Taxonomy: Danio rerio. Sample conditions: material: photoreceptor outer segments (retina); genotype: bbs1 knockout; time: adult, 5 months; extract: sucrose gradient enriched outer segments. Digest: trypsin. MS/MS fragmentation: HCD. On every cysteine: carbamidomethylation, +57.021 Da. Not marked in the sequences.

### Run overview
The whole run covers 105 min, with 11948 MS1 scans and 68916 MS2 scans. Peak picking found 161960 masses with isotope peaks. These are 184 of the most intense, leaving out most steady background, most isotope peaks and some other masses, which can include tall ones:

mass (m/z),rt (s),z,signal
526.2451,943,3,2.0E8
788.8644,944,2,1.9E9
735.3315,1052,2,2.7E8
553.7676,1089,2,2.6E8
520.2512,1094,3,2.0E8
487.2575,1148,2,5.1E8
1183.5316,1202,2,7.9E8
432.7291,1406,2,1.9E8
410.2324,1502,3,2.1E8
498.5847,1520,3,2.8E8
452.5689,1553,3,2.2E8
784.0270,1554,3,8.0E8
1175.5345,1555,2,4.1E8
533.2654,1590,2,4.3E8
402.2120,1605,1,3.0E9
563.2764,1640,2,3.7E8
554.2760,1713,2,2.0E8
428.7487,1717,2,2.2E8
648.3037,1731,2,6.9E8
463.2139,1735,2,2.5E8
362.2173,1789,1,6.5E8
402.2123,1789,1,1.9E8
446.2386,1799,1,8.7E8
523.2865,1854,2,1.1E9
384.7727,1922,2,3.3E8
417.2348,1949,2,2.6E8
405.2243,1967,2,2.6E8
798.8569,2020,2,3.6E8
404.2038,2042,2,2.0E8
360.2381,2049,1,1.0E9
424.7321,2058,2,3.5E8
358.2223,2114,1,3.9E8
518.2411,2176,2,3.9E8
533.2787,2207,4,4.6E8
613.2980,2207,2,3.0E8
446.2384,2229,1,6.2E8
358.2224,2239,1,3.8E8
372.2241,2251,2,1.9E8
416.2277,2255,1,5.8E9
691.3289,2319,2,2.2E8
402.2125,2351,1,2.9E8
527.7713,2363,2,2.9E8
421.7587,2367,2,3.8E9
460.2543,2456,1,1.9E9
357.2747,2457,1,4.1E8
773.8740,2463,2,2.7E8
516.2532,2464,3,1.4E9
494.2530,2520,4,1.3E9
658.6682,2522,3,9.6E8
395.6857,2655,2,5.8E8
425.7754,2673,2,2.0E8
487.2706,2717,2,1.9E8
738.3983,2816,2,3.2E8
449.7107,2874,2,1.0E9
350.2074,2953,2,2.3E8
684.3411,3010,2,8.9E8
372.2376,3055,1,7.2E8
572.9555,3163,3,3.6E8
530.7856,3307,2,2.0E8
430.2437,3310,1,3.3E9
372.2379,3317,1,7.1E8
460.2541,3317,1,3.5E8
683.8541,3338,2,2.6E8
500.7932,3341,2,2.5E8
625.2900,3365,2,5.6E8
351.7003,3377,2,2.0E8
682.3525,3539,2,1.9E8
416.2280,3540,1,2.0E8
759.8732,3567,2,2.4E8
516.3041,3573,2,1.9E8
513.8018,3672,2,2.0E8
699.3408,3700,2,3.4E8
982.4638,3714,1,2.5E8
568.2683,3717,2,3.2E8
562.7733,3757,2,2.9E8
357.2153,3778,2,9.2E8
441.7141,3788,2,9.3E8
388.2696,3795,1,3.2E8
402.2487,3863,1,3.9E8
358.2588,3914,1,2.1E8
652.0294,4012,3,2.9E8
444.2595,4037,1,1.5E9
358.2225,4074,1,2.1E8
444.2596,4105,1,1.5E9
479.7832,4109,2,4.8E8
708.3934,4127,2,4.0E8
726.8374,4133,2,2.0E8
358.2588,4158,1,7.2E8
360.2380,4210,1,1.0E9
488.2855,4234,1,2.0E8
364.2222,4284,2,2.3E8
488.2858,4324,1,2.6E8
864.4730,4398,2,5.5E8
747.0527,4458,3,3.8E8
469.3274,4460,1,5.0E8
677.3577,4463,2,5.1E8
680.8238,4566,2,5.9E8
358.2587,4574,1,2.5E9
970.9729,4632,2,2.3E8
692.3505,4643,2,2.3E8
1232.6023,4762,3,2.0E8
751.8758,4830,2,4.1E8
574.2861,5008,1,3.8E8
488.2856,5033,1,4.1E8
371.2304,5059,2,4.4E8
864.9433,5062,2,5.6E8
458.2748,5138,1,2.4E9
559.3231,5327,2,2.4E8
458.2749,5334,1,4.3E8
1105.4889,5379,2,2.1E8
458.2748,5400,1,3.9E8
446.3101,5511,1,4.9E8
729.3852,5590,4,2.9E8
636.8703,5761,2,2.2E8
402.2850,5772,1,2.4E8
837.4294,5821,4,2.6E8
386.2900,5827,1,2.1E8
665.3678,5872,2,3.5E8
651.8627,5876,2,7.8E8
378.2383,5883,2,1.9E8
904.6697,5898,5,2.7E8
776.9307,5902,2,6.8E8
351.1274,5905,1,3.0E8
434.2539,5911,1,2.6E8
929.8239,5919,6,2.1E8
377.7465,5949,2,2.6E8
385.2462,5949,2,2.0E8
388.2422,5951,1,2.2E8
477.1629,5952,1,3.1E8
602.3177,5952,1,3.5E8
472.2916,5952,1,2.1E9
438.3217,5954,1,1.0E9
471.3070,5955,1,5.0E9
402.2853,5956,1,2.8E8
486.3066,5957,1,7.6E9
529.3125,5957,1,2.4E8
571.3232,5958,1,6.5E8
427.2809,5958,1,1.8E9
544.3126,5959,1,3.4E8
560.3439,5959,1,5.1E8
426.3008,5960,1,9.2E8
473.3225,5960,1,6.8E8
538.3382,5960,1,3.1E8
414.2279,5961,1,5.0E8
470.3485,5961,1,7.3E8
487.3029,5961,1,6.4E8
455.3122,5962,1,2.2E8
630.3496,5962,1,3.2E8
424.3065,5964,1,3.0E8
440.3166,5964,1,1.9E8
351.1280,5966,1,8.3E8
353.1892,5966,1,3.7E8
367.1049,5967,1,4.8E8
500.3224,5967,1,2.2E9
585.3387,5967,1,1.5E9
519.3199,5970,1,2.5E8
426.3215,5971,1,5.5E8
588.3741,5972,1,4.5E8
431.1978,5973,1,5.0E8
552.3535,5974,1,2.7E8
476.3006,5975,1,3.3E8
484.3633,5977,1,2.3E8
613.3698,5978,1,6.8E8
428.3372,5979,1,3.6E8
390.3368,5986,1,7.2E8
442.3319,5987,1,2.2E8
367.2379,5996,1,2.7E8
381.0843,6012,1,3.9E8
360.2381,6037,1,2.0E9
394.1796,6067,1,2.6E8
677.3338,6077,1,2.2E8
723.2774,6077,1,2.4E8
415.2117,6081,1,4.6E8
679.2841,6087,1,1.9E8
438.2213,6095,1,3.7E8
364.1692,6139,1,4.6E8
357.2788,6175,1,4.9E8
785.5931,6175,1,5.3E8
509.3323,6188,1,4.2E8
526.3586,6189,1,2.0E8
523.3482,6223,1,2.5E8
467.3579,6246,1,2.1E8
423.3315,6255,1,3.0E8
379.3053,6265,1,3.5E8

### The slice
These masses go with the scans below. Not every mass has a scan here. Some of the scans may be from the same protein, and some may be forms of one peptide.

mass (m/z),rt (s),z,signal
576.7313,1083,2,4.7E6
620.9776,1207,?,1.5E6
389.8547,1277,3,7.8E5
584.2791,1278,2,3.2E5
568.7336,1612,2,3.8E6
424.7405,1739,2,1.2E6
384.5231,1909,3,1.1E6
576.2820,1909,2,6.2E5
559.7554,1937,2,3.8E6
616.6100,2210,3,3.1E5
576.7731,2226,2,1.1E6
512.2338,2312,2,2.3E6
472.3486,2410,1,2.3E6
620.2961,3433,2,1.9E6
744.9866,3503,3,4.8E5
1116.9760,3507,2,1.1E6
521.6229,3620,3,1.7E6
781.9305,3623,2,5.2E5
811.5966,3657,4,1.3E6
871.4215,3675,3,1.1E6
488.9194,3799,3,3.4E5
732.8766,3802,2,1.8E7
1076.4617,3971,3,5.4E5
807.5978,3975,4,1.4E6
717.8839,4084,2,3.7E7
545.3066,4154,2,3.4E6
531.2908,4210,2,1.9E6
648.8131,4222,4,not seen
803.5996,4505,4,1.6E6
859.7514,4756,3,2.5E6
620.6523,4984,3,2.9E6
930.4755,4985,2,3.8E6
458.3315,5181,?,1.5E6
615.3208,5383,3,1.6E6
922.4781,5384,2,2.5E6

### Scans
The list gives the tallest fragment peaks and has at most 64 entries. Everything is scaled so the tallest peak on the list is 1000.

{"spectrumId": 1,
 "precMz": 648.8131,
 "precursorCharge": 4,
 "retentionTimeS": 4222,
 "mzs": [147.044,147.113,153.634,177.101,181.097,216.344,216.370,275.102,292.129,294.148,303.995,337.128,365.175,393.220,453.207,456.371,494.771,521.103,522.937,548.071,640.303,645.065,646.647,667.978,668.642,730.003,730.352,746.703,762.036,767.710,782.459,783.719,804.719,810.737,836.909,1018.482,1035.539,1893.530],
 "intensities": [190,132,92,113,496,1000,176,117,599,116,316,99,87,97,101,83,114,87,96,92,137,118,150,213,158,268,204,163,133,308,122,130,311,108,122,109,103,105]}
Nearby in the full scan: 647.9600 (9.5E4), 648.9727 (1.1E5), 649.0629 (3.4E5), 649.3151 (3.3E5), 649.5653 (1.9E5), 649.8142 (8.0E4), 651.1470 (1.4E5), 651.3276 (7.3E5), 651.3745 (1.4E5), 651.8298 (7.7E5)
Annotated peaks:
* 147.11 = y1
* 294.15 = y2
* 393.22 = y3
* 782.46 = y6
* 667.98 = y16+++
* 730.00 = y18+++
* 767.71 = y19+++
* 292.13 = b2
* 275.10 = b2-NH3
* 453.21 = int(SVHE)
Suggested sequence: YQLSVHELDESEENHYLLVM[+15.9949]K, probability 0.90
Protein: a variant or close relative of Sodium/potassium-transporting ATPase subunit alpha (atp1a3b, Q4KMK4)

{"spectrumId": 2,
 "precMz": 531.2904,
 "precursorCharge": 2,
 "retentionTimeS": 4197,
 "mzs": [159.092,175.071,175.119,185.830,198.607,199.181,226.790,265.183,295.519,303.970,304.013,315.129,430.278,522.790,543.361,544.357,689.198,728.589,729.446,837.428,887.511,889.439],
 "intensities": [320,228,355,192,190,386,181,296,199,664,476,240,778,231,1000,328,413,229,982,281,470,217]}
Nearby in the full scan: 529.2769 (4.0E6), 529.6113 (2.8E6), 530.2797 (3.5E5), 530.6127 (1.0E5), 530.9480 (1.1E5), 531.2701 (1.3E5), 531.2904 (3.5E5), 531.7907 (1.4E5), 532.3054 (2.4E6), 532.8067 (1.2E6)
Annotated peaks:
* 175.12 = y1
* 430.28 = y4
* 543.36 = y5
* 729.45 = y6
* 887.51 = y8
* 175.07 = b2
* 315.13 = b4-H2O
* 159.09 = imm. W
Suggested sequence: SSGTWLALAR, probability 0.99
Protein: a variant or close relative of Sodium/potassium-transporting ATPase subunit alpha (atp1a3b, Q4KMK4)

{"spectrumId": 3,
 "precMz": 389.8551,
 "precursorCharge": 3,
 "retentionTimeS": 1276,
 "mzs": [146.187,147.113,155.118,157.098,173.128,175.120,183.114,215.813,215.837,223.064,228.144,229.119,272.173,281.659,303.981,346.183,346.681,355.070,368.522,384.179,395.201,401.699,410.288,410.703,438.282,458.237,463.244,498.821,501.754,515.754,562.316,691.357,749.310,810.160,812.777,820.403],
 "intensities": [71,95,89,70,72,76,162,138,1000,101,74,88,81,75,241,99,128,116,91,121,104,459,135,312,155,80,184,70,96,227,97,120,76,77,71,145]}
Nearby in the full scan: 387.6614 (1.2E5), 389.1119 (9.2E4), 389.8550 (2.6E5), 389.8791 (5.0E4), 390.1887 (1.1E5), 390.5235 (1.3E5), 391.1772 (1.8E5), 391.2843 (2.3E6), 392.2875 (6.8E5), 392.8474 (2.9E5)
Annotated peaks:
* 147.11 = y1
* 463.24 = y3
* 562.32 = y4
* 281.66 = y4++
* 691.36 = y5
* 346.18 = y5++
* 820.40 = y6
* 410.70 = y6++
* 401.70 = y6-H2O++
* 458.24 = y7-H2O++
* 501.75 = y8-H2O++
* 368.52 = precursor-CH4SO+++
* 384.18 = precursor-NH3+++
Suggested sequence: M[+15.9949]SIEEVCRK, probability 0.99
Protein: a variant or close relative of Sodium/potassium-transporting ATPase subunit alpha (atp1a3b, Q4KMK4)

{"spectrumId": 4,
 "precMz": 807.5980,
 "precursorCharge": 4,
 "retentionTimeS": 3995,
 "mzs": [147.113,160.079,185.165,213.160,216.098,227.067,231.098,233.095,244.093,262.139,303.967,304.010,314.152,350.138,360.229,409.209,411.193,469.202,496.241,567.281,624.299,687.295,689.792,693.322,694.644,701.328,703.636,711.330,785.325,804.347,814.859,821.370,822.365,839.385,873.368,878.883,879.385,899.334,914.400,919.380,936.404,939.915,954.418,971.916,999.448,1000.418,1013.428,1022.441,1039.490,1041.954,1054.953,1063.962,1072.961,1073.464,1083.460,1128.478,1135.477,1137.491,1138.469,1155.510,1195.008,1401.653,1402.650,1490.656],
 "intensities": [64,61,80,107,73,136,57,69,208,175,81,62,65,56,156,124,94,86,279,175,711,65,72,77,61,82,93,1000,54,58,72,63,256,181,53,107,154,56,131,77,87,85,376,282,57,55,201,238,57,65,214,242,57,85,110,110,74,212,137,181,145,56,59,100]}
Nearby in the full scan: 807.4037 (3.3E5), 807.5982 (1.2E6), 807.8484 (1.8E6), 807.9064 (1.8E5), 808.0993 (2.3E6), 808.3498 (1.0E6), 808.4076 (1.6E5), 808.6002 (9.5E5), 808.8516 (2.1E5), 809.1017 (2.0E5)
Annotated peaks:
* 147.11 = y1
* 262.14 = y2
* 409.21 = y3
* 496.24 = y4
* 567.28 = y5
* 624.30 = y6
* 711.33 = y7
* 839.39 = y8
* 954.42 = y9
* 1083.46 = y10
* 233.10 = b2
* 687.30 = b6
* 873.37 = b7
* 1135.48 = b9
* 1490.66 = b12
* 878.88 = b14++
* 914.40 = b15++
* 971.92 = b16++
* 1022.44 = b17++
* 1072.96 = b18++
* 1137.49 = b19++
* 1195.01 = b20++
* 693.32 = y7-H2O
* 822.37 = y8-NH3
* 411.19 = y8-H2O++
* 936.40 = y9-H2O
* 469.20 = y9-NH3++
* 314.15 = b3-H2O
* 1013.43 = b17-H2O++
* 1063.96 = b18-H2O++
* 1128.48 = b19-H2O++
* 216.10 = int(QS)
* 231.10 = int(TE)
* 244.09 = int(DQ)
* 879.39 = b14++ iso1
* 1073.46 = b18++ iso1
Suggested sequence: MTVAHM[+15.9949]WFDNQIHEADTTEDQSGASFDK, probability 0.95
Protein: a variant or close relative of Sodium/potassium-transporting ATPase subunit alpha (atp1a3b, Q4KMK4)

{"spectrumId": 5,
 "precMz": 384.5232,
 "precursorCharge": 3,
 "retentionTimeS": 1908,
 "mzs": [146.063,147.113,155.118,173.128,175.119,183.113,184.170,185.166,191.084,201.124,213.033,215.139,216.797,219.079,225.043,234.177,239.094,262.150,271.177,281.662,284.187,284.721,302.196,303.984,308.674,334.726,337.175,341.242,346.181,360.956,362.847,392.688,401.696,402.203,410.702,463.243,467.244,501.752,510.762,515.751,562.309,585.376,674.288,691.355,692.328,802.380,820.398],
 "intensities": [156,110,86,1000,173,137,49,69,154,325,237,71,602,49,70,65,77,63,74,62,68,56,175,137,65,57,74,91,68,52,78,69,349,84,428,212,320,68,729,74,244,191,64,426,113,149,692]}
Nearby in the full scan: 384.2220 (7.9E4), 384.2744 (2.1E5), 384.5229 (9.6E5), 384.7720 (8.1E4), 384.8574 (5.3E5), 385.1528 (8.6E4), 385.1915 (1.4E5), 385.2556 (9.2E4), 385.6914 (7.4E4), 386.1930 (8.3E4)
Against scan 3, the neutral mass is about 16.00 Da lighter. Shared peaks include that scan's y1, y3, y4, y4++, y5, y5++, y6 and y6++.
Annotated peaks:
* 147.11 = y1
* 463.24 = y3
* 562.31 = y4
* 281.66 = y4++
* 691.36 = y5
* 346.18 = y5++
* 820.40 = y6
* 410.70 = y6++
* 467.24 = y7++
* 510.76 = y8++
* 219.08 = b2
* 337.18 = y5-H2O++
* 802.38 = y6-H2O
* 401.70 = y6-H2O++
* 501.75 = y8-H2O++
* 191.08 = a2
* 173.13 = int(SI-CO)
* 183.11 = int(SI-H2O)
* 201.12 = int(SI)
Suggested sequence: MSIEEVCRK, probability 0.99
Protein: a variant or close relative of Sodium/potassium-transporting ATPase subunit alpha (atp1a3b, Q4KMK4)

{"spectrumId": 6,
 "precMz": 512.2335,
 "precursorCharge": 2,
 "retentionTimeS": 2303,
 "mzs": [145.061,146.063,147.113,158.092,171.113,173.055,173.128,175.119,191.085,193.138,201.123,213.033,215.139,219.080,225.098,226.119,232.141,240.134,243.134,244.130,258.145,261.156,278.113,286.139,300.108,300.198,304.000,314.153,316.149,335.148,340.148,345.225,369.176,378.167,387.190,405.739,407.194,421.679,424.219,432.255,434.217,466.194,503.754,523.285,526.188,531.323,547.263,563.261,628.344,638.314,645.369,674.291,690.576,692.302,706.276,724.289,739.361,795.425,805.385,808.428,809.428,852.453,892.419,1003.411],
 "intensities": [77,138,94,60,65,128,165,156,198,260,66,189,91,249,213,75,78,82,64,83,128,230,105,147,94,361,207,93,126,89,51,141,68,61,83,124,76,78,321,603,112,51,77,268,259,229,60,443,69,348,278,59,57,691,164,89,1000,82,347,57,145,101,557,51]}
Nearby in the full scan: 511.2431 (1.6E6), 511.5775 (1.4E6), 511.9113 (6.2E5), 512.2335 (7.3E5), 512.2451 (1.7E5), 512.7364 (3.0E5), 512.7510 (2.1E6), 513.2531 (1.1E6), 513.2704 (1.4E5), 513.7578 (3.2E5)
Against scan 5, the neutral mass is about 128.10 Da lighter. Shared peaks include that scan's b2. Shifted by that mass: scan 5's y3 to 335.15 (y2 here), y4 to 434.22 (y3 here), y5 to 563.26 (y4 here), y6 to 692.30 (y5 here).
Annotated peaks:
* 175.12 = y1
* 335.15 = y2
* 434.22 = y3
* 563.26 = y4
* 692.30 = y5
* 805.39 = y6
* 892.42 = y7
* 219.08 = b2
* 158.09 = y1-NH3
* 674.29 = y5-H2O
* 314.15 = b3-H2O
* 191.09 = a2
Suggested sequence: MSIEEVCR, probability 0.99
Protein: a variant or close relative of Sodium/potassium-transporting ATPase subunit alpha (atp1a3b, Q4KMK4)
Likely interfering peptide: DGLTDVYNK, 2+, precursor 512.75. Ions: y1 147.11, b2 173.06, y2 261.16, b3 286.14, b4 387.19, y3 424.22, y4 523.29, y5 638.31, y6 739.36

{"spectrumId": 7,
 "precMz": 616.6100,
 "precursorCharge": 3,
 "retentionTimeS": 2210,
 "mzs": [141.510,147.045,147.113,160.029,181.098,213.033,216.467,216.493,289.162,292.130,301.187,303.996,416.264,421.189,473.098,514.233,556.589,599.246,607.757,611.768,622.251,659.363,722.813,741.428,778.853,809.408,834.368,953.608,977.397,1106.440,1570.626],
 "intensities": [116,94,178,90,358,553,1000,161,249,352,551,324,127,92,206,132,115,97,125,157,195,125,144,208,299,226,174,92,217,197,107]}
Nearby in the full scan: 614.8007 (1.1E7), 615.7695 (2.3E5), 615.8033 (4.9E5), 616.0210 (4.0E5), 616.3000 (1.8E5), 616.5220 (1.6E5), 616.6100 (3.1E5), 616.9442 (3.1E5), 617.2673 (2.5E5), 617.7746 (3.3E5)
Annotated peaks:
* 289.16 = y2
* 977.40 = y8
* 1106.44 = y9
* 622.25 = y10++
* 778.85 = y13++
* 292.13 = b2
* 834.37 = y14-NH3++
Suggested sequence: YQLSIHETEDNNDNR, probability 0.90
Protein: Sodium/potassium-transporting ATPase subunit alpha (atp1a3b, Q4KMK4)

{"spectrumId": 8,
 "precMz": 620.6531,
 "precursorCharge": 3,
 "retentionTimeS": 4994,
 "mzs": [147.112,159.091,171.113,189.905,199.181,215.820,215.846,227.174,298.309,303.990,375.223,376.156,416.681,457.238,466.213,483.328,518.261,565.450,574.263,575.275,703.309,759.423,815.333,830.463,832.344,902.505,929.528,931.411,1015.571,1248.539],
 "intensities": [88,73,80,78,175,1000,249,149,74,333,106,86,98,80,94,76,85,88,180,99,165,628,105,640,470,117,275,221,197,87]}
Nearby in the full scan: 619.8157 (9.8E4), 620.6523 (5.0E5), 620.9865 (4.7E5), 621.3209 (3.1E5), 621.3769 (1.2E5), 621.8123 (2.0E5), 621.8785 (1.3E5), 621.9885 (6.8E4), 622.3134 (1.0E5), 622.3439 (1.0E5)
Annotated peaks:
* 147.11 = y1
* 375.22 = y3
* 759.42 = y7
* 830.46 = y8
* 929.53 = y9
* 574.26 = b5
* 703.31 = b6
* 832.34 = b7
* 931.41 = b8
* 815.33 = b7-NH3
* 171.11 = int(VA)
Suggested sequence: M[+15.9949]QINAEEVVAGDLVEVK, probability 0.99
Protein: Sodium/potassium-transporting ATPase subunit alpha (atp1a3b, Q4KMK4)

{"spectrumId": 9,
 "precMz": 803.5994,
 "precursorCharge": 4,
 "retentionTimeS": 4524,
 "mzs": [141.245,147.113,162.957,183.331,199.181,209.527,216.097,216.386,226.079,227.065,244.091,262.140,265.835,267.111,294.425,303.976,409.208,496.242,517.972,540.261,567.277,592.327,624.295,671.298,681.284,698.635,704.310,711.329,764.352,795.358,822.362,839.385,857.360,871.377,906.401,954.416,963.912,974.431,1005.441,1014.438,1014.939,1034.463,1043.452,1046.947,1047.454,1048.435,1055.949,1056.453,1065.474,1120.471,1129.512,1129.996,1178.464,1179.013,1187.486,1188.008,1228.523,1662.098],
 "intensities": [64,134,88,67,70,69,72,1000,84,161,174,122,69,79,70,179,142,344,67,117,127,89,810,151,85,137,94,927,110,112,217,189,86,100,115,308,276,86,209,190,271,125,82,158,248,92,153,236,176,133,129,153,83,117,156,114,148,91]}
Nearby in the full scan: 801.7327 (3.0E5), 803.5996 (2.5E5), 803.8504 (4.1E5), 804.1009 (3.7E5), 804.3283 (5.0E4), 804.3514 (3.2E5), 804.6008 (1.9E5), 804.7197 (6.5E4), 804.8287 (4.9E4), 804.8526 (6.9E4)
Relative to scan 4, this peptide measures about 15.99 Da lighter. Shared peaks include that scan's y2, y3, y4, y5, y6, y7, y8 and y9. Shifted by that mass, divided by the ion's charge: scan 4's b6 to 671.30, b15++ to 906.40, b16++ to 963.91, b17++ to 1014.44.
Annotated peaks:
* 147.11 = y1
* 262.14 = y2
* 409.21 = y3
* 496.24 = y4
* 567.28 = y5
* 624.30 = y6
* 711.33 = y7
* 839.39 = y8
* 954.42 = y9
* 1046.95 = y19++
* 540.26 = b5
* 671.30 = b6
* 681.28 = b11++
* 906.40 = b15++
* 963.91 = b16++
* 1014.44 = b17++
* 822.36 = y8-NH3
* 1005.44 = b17-H2O++
* 1055.95 = b18-H2O++
* 1056.45 = b18-NH3++
* 1120.47 = b19-H2O++
* 216.10 = int(QS)
* 244.09 = int(DQ)
* 267.11 = int(HE)
* 1014.94 = b17++ iso1
* 1047.45 = y19++ iso1
Suggested sequence: MTVAHMWFDNQIHEADTTEDQSGASFDK, probability 0.99
Protein: a variant or close relative of Sodium/potassium-transporting ATPase subunit alpha (atp1a3b, Q4KMK4)

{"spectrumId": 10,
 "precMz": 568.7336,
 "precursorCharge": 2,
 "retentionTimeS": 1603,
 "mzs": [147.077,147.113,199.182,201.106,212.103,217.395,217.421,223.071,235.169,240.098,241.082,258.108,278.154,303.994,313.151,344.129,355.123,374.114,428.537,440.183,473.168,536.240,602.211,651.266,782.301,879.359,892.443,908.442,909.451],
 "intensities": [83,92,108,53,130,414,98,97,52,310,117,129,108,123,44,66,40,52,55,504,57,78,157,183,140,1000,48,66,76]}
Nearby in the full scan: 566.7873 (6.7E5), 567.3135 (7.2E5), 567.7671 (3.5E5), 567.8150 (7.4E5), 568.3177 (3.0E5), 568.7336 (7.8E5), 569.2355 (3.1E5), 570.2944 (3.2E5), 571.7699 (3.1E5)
Annotated peaks:
* 147.11 = y1
* 278.15 = y2
* 536.24 = y4
* 651.27 = y5
* 782.30 = y6
* 879.36 = y7
* 440.18 = y7++
* 258.11 = b2
* 240.10 = b2-H2O
* 241.08 = b2-NH3
* 344.13 = int(PMD)
* 473.17 = int(PMDE)
* 602.21 = int(PMDEE)
Suggested sequence: EQPMDEEMK, probability 0.99
Protein: Sodium/potassium-transporting ATPase subunit alpha (atp1a3b, Q4KMK4)

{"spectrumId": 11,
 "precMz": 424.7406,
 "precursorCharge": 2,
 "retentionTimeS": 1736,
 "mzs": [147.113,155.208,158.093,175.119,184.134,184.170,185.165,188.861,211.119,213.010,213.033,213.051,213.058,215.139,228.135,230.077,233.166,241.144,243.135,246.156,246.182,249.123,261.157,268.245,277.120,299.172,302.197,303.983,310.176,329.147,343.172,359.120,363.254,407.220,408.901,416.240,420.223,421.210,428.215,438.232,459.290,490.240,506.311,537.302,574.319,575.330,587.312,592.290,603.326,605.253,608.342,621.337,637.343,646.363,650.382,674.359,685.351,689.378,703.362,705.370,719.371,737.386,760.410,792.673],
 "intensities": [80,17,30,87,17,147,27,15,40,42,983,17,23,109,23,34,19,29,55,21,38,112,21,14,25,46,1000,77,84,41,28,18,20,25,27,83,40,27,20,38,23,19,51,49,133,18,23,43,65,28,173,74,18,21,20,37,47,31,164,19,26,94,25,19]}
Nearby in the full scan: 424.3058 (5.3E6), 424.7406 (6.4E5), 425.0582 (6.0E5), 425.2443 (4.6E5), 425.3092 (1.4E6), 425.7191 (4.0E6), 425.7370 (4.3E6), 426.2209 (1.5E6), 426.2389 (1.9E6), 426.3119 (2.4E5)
Annotated peaks:
* 175.12 = y1
* 246.16 = y2
* 506.31 = y4
* 621.34 = y5
* 343.17 = b3
* 490.24 = b4
* 603.33 = b5
* 674.36 = b6
* 158.09 = y1-NH3
* 760.41 = y6-NH3
* 211.12 = b2-NH3
* 575.33 = a5
* 646.36 = a6
Suggested sequence: ARDFLAR, probability 0.90
Protein: Sodium/potassium-transporting ATPase subunit alpha (atp1a3b, Q4KMK4)
Likely interfering peptide: FEDNVVK, 2+, precursor 425.72. Ions: y1 147.11, y2 246.18, b2 277.12, y4 459.29, y5 574.32, b5 605.25, y6 703.36

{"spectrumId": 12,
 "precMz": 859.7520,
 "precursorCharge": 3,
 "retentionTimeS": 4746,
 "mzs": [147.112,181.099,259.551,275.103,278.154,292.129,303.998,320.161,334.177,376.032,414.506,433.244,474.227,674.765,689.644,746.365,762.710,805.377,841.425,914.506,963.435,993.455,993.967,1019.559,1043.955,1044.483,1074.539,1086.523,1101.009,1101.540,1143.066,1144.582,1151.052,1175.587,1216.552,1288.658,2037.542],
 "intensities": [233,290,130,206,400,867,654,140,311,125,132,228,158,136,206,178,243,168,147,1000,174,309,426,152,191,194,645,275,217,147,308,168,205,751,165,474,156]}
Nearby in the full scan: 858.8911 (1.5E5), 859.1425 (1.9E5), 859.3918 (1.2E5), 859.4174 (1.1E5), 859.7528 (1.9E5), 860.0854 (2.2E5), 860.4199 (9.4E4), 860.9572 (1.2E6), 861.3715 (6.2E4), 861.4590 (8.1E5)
Annotated peaks:
* 147.11 = y1
* 278.15 = y2
* 746.37 = y12++
* 993.46 = y16++
* 1086.52 = y18++
* 1143.07 = y19++
* 292.13 = b2
* 1043.96 = b17++
* 275.10 = b2-NH3
* 474.23 = b4-H2O
Suggested sequence: YQLSVHELDESEENHYLLVMK with an M+1 precursor, probability 0.90
Protein: a variant or close relative of Sodium/potassium-transporting ATPase subunit alpha (atp1a3b, Q4KMK4)

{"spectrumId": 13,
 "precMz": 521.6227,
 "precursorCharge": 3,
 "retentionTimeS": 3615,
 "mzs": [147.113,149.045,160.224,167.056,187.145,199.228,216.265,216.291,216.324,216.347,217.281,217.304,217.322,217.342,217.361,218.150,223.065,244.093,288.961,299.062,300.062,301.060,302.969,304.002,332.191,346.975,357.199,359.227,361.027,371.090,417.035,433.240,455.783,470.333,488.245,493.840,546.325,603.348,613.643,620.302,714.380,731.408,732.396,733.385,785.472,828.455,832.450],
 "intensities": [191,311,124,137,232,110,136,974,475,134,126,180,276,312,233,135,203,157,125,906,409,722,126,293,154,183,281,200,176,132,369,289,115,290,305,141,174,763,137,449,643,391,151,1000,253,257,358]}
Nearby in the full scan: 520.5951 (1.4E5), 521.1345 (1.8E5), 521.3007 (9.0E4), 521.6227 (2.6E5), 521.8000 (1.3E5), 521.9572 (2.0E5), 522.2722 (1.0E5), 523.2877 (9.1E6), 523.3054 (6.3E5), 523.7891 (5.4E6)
Annotated peaks:
* 147.11 = y1
* 218.15 = y2
* 332.19 = y3
* 433.24 = y4
* 546.33 = y5
* 603.35 = y6
* 731.41 = y7
* 620.30 = b5
* 733.39 = b6
* 832.45 = b7
* 714.38 = y7-NH3
* 357.20 = y7-H2O++
* 488.25 = b4-NH3
Suggested sequence: KFQTDIVQGLTNAK, probability 0.99
Protein: Sodium/potassium-transporting ATPase subunit alpha (atp1a3b, Q4KMK4)

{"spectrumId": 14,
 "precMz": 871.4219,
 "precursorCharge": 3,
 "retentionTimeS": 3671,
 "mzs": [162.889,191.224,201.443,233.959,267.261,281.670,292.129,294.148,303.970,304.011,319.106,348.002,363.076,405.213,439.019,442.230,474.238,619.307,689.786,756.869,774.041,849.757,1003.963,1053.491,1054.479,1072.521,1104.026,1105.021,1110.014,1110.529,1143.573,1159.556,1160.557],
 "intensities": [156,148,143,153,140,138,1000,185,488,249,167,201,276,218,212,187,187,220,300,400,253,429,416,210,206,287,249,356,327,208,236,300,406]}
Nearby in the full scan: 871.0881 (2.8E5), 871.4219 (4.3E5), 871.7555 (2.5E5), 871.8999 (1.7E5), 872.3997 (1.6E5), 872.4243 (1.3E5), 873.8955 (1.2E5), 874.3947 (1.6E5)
Annotated peaks:
* 294.15 = y2
* 1003.96 = y16++
* 1104.03 = y18++
* 1160.56 = y19++
* 774.04 = y19+++
* 292.13 = b2
* 405.21 = b3
* 1053.49 = b17++
* 1110.01 = b18++
* 1159.56 = b19++
* 474.24 = b4-H2O
* 849.76 = precursor-CH4SO+++
Suggested sequence: YQLSIHETEDNNDNRYLLVM[+15.9949]K with an M+1 precursor, probability 0.90
Protein: Sodium/potassium-transporting ATPase subunit alpha (atp1a3b, Q4KMK4)

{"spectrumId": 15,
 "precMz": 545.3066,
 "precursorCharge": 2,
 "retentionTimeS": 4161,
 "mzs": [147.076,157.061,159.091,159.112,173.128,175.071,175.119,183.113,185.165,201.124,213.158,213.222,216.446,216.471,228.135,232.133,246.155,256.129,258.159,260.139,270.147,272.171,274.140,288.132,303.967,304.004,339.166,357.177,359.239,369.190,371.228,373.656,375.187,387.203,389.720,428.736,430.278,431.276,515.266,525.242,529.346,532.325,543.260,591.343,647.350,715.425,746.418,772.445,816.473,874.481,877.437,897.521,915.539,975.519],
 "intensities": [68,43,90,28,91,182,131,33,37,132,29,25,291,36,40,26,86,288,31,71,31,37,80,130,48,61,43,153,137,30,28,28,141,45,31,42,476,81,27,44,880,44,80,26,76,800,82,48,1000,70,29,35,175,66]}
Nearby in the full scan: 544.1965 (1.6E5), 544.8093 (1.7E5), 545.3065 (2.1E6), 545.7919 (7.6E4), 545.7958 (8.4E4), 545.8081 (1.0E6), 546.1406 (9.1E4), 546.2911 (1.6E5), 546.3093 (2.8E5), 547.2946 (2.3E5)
Annotated peaks:
* 175.12 = y1
* 246.16 = y2
* 359.24 = y3
* 430.28 = y4
* 529.35 = y5
* 715.43 = y6
* 816.47 = y7
* 915.54 = y8
* 175.07 = b2
* 274.14 = b3
* 375.19 = b4
* 157.06 = b2-H2O
* 256.13 = b3-H2O
* 357.18 = b4-H2O
* 543.26 = b5-H2O
* 147.08 = a2
* 173.13 = int(VT-CO)
* 183.11 = int(VT-H2O)
* 201.12 = int(VT)
* 260.14 = int(TW-CO)
* 288.13 = int(TW)
* 369.19 = int(VTW-H2O)
* 387.20 = int(VTW)
* 159.09 = imm. W
Suggested sequence: SSVTWVALAR, probability 0.99
Protein: Sodium/potassium-transporting ATPase subunit alpha (atp1a3b, Q4KMK4)
Likely interfering peptide: ITQVDFLPR, 2+, precursor 544.81. Ions: y2 272.17, y4 532.33, y5 647.35, y6 746.42, y7 874.48, y8 975.52

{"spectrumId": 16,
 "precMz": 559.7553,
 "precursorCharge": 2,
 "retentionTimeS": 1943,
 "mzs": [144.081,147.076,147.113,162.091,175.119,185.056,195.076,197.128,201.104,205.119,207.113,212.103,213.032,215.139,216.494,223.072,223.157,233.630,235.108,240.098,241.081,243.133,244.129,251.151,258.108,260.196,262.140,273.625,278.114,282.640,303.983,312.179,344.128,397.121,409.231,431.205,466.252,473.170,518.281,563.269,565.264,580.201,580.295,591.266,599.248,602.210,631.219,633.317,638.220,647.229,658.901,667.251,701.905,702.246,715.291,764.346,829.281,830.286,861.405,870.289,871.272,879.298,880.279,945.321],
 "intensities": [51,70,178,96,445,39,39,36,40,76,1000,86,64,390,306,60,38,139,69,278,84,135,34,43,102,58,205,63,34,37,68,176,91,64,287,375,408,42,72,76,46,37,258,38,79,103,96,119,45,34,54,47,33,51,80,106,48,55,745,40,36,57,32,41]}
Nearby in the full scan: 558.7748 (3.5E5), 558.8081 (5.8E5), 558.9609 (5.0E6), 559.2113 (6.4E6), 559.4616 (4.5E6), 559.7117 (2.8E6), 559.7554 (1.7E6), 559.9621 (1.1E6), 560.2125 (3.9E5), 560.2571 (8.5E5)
Annotated peaks:
* 147.11 = y1
* 260.20 = y2
* 518.28 = y4
* 633.32 = y5
* 764.35 = y6
* 861.41 = y7
* 431.21 = y7++
* 258.11 = b2
* 240.10 = b2-H2O
* 241.08 = b2-NH3
* 344.13 = int(PMD)
* 473.17 = int(PMDE)
* 602.21 = int(PMDEE)
Suggested sequence: EQPMDEELK, probability 0.99
Protein: a variant or close relative of Sodium/potassium-transporting ATPase subunit alpha (atp1a3b, Q4KMK4)

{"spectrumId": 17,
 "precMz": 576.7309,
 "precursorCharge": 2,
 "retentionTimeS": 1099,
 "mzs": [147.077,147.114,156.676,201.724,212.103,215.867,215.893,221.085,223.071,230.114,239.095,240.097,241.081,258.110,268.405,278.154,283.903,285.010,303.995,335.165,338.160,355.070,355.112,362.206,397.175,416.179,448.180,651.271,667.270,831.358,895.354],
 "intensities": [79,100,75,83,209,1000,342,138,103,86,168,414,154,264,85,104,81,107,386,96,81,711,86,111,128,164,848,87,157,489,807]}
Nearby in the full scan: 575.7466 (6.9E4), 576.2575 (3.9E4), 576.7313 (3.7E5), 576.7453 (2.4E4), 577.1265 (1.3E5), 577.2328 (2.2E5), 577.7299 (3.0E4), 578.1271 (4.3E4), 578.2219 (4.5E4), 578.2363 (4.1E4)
Relative to scan 10, this peptide measures about 15.99 Da heavier. The peaks in common include that scan's b2, y1, y2 and y5. Shifted by that mass, divided by the ion's charge: scan 10's y7 to 895.35, y7++ to 448.18.
Annotated peaks:
* 147.11 = y1
* 278.15 = y2
* 651.27 = y5
* 895.35 = y7
* 448.18 = y7++
* 258.11 = b2
* 831.36 = y7-CH4SO
* 240.10 = b2-H2O
* 241.08 = b2-NH3
* 230.11 = a2
Suggested sequence: EQPM[+15.9949]DEEMK, probability 0.85; or EQPMDEEM[+15.9949]K, probability 0.10
Protein: Sodium/potassium-transporting ATPase subunit alpha (atp1a3b, Q4KMK4)

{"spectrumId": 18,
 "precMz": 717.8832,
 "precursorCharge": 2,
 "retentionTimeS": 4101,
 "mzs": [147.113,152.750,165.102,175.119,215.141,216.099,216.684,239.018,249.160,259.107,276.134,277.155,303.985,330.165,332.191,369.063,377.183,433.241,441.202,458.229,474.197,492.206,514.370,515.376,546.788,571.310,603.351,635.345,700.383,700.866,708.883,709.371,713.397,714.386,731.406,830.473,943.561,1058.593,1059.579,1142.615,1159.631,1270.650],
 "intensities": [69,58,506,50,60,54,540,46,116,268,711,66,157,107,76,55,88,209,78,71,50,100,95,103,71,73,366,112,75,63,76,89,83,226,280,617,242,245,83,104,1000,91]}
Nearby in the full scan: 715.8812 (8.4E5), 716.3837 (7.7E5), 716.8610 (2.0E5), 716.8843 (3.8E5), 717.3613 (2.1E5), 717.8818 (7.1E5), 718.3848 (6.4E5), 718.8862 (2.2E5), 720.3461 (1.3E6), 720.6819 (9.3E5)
Compared with scan 13, this peptide measures about 128.09 Da lighter. Shared peaks include scan 13's y1, y3, y4, y6 and y7. Shifted by that mass: that scan's b5 to 492.21 (b4 here).
Annotated peaks:
* 147.11 = y1
* 332.19 = y3
* 433.24 = y4
* 603.35 = y6
* 731.41 = y7
* 830.47 = y8
* 943.56 = y9
* 1058.59 = y10
* 1159.63 = y11
* 276.13 = b2
* 377.18 = b3
* 492.21 = b4
* 713.40 = y7-H2O
* 714.39 = y7-NH3
* 1142.62 = y11-NH3
* 571.31 = y11-H2O++
* 635.35 = y12-H2O++
* 259.11 = b2-NH3
* 474.20 = b4-H2O
* 1270.65 = b12-H2O
* 708.88 = precursor-H2O++
* 709.37 = precursor-NH3++
* 215.14 = int(LT)
* 216.10 = int(TN)
* 330.17 = int(TDI)
Suggested sequence: FQTDIVQGLTNAK, probability 0.99
Protein: Sodium/potassium-transporting ATPase subunit alpha (atp1a3b, Q4KMK4)

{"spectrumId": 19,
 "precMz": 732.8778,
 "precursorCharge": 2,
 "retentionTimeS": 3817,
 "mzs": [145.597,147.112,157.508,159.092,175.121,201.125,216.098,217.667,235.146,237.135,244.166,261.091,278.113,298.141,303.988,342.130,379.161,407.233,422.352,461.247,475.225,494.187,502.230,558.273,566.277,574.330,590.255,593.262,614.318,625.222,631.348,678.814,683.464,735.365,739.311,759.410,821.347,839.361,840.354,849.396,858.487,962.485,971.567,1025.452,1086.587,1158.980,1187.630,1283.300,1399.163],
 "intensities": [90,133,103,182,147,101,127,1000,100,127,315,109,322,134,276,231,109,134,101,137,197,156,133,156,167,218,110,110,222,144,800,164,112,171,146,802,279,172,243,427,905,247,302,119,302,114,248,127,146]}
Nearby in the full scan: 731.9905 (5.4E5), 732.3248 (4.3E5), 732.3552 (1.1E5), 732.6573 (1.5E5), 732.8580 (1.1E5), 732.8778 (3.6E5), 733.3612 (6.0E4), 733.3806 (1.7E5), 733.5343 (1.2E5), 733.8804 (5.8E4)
Annotated peaks:
* 175.12 = y1
* 461.25 = y4
* 574.33 = y5
* 631.35 = y6
* 759.41 = y7
* 858.49 = y8
* 971.57 = y9
* 1086.59 = y10
* 1187.63 = y11
* 278.11 = b2
* 379.16 = b3
* 494.19 = b4
* 614.32 = y6-NH3
* 261.09 = b2-NH3
* 216.10 = int(NT)
Suggested sequence: YNTDIVQGLTNAR, probability 0.99
Protein: a variant or close relative of Sodium/potassium-transporting ATPase subunit alpha (atp1a3b, Q4KMK4)

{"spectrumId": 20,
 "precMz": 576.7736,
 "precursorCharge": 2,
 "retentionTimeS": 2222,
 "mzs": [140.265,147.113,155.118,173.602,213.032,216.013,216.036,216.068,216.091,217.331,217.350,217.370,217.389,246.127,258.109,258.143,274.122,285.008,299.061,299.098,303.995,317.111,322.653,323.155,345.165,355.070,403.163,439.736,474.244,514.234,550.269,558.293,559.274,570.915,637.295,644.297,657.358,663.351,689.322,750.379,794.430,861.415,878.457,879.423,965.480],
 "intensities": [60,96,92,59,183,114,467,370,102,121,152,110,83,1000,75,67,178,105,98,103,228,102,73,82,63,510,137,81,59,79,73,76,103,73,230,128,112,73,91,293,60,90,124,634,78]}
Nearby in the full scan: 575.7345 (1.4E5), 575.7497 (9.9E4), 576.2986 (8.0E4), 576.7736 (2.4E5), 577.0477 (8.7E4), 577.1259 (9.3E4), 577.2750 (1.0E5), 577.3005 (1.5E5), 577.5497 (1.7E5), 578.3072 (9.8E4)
Annotated peaks:
* 147.11 = y1
* 550.27 = y5
* 637.30 = y6
* 750.38 = y7
* 879.42 = y8
* 274.12 = b2
* 403.16 = b3
* 861.42 = y8-H2O
* 246.13 = a2
Suggested sequence: CIELSCGSVK, probability 0.99
Protein: a variant or close relative of Sodium/potassium-transporting ATPase subunit alpha (atp1a3b, Q4KMK4)

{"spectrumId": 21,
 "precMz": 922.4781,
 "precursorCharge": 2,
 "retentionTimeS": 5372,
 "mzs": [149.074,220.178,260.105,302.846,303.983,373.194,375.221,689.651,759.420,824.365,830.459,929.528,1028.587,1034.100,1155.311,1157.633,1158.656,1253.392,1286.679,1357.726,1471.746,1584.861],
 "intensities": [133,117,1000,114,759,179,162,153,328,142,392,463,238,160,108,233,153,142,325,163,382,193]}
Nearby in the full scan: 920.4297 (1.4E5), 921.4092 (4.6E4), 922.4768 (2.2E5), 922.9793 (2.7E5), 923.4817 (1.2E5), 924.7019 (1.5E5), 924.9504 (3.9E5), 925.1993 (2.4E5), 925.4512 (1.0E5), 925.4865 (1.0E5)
Relative to scan 8, the neutral mass is about 16.00 Da lighter. The peaks in common include scan 8's y3, y7, y8 and y9.
Annotated peaks:
* 375.22 = y3
* 759.42 = y7
* 830.46 = y8
* 929.53 = y9
* 1028.59 = y10
* 1157.63 = y11
* 1286.68 = y12
* 1357.73 = y13
* 1471.75 = y14
* 1584.86 = y15
* 260.11 = b2
* 373.19 = b3
Suggested sequence: MQINAEEVVAGDLVEVK, probability 0.99
Protein: Sodium/potassium-transporting ATPase subunit alpha (atp1a3b, Q4KMK4)

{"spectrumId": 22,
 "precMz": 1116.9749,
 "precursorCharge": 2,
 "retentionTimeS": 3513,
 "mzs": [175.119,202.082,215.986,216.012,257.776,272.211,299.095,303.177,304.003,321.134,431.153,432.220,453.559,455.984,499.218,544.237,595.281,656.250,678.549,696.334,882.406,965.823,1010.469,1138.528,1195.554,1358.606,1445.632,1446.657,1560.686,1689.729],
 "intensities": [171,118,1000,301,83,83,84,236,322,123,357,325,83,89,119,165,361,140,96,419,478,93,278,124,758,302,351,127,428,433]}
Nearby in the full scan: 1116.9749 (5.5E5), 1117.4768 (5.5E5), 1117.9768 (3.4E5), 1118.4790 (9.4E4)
Annotated peaks:
* 175.12 = y1
* 303.18 = y2
* 432.22 = y3
* 595.28 = y4
* 696.33 = y5
* 882.41 = y6
* 1010.47 = y7
* 1138.53 = y8
* 1195.55 = y9
* 1358.61 = y10
* 1445.63 = y11
* 1560.69 = y12
* 1689.73 = y13
* 202.08 = b2
* 431.15 = b4
* 544.24 = b5
* 299.10 = b3-NH3
* 656.25 = b6-NH3
Suggested sequence: SNNDLEDSYGQQWTYEQR, probability 0.99
Protein: a variant or close relative of Sodium/potassium-transporting ATPase subunit alpha (atp1a3b, Q4KMK4)

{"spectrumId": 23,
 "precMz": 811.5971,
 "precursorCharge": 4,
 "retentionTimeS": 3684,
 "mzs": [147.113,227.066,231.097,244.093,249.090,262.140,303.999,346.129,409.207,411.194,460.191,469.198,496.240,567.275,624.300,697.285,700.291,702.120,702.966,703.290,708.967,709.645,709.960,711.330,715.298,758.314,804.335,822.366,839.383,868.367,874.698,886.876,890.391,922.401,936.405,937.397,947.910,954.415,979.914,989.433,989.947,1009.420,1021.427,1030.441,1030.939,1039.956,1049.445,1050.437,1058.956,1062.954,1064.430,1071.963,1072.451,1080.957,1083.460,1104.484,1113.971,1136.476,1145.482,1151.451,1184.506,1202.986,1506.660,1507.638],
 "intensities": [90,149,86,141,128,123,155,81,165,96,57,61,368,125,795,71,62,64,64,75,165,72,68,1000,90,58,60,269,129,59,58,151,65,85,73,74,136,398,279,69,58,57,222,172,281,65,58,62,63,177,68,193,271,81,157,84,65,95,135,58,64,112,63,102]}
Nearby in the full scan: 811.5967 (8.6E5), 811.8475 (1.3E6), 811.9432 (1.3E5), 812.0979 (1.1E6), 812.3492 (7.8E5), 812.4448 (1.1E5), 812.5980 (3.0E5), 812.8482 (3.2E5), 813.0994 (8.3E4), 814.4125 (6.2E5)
Against scan 4, the neutral mass is about 16.00 Da heavier. Recurring here: that scan's y3, y4, y5, y6, y7, y8, y9 and y10. Moved by the same mass, divided by the ion's charge: scan 4's b2 to 249.09, b6 to 703.29, b9 to 1151.45, b12 to 1506.66, b14++ to 886.88.
Annotated peaks:
* 147.11 = y1
* 262.14 = y2
* 409.21 = y3
* 496.24 = y4
* 567.28 = y5
* 624.30 = y6
* 711.33 = y7
* 839.38 = y8
* 954.42 = y9
* 1083.46 = y10
* 1184.51 = y11
* 989.95 = y18++
* 1104.48 = y20++
* 249.09 = b2
* 703.29 = b6
* 1151.45 = b9
* 697.29 = b11++
* 1506.66 = b12
* 822.37 = b13++
* 886.88 = b14++
* 922.40 = b15++
* 979.91 = b16++
* 1030.44 = b17++
* 1080.96 = b18++
* 1145.48 = b19++
* 1202.99 = b20++
* 411.19 = y8-H2O++
* 936.41 = y9-H2O
* 937.40 = y9-NH3
* 469.20 = y9-NH3++
* 1021.43 = b17-H2O++
* 1071.96 = b18-H2O++
* 1072.45 = b18-NH3++
* 1136.48 = b19-H2O++
* 231.10 = int(TE)
* 244.09 = int(DQ)
* 1030.94 = b17++ iso1
Suggested sequence: M[+15.9949]TVAHM[+15.9949]WFDNQIHEADTTEDQSGASFDK, probability 0.99
Protein: a variant or close relative of Sodium/potassium-transporting ATPase subunit alpha (atp1a3b, Q4KMK4)

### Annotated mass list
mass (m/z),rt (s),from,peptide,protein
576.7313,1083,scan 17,EQPM[+15.9949]DEEMK (site uncertain),atp1a3b
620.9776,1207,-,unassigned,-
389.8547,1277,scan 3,M[+15.9949]SIEEVCRK,a variant or close relative of atp1a3b
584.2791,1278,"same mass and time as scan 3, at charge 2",M[+15.9949]SIEEVCRK,a variant or close relative of atp1a3b
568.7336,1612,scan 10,EQPMDEEMK,atp1a3b
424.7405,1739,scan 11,ARDFLAR,atp1a3b
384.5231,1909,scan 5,MSIEEVCRK,a variant or close relative of atp1a3b
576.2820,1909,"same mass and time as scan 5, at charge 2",MSIEEVCRK,a variant or close relative of atp1a3b
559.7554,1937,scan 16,EQPMDEELK,a variant or close relative of atp1a3b
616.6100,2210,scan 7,YQLSIHETEDNNDNR,atp1a3b
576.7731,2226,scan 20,CIELSCGSVK,a variant or close relative of atp1a3b
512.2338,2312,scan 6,MSIEEVCR,a variant or close relative of atp1a3b
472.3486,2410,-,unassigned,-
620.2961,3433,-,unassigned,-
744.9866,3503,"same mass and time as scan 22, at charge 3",SNNDLEDSYGQQWTYEQR,a variant or close relative of atp1a3b
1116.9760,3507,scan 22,SNNDLEDSYGQQWTYEQR,a variant or close relative of atp1a3b
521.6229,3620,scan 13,KFQTDIVQGLTNAK,atp1a3b
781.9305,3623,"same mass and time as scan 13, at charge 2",KFQTDIVQGLTNAK,atp1a3b
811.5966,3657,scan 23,M[+15.9949]TVAHM[+15.9949]WFDNQIHEADTTEDQSGASFDK,a variant or close relative of atp1a3b
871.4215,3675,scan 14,YQLSIHETEDNNDNRYLLVM[+15.9949]K with an M+1 precursor,atp1a3b
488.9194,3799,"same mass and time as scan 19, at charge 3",YNTDIVQGLTNAR,a variant or close relative of atp1a3b
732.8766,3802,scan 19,YNTDIVQGLTNAR,a variant or close relative of atp1a3b
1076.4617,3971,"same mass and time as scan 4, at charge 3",MTVAHM[+15.9949]WFDNQIHEADTTEDQSGASFDK,a variant or close relative of atp1a3b
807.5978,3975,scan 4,MTVAHM[+15.9949]WFDNQIHEADTTEDQSGASFDK,a variant or close relative of atp1a3b
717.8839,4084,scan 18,FQTDIVQGLTNAK,atp1a3b
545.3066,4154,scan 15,SSVTWVALAR,atp1a3b
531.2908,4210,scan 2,SSGTWLALAR,a variant or close relative of atp1a3b
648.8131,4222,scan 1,YQLSVHELDESEENHYLLVM[+15.9949]K,a variant or close relative of atp1a3b
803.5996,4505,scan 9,MTVAHMWFDNQIHEADTTEDQSGASFDK,a variant or close relative of atp1a3b
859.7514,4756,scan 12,YQLSVHELDESEENHYLLVMK with an M+1 precursor,a variant or close relative of atp1a3b
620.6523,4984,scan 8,M[+15.9949]QINAEEVVAGDLVEVK,atp1a3b
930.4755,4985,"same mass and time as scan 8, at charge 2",M[+15.9949]QINAEEVVAGDLVEVK,atp1a3b
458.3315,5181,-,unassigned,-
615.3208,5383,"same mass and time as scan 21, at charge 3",MQINAEEVVAGDLVEVK,atp1a3b
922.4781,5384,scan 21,MQINAEEVVAGDLVEVK,atp1a3b

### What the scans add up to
- Scans 1, 2, 3, 4, 5, 6, 7, 8, 9, 10, 11, 12, 13, 14, 15, 16, 17, 18, 19, 20, 21, 22 and 23: 17 peptides of Sodium/potassium-transporting ATPase subunit alpha (atp1a3b, Q4KMK4) or of its close relatives.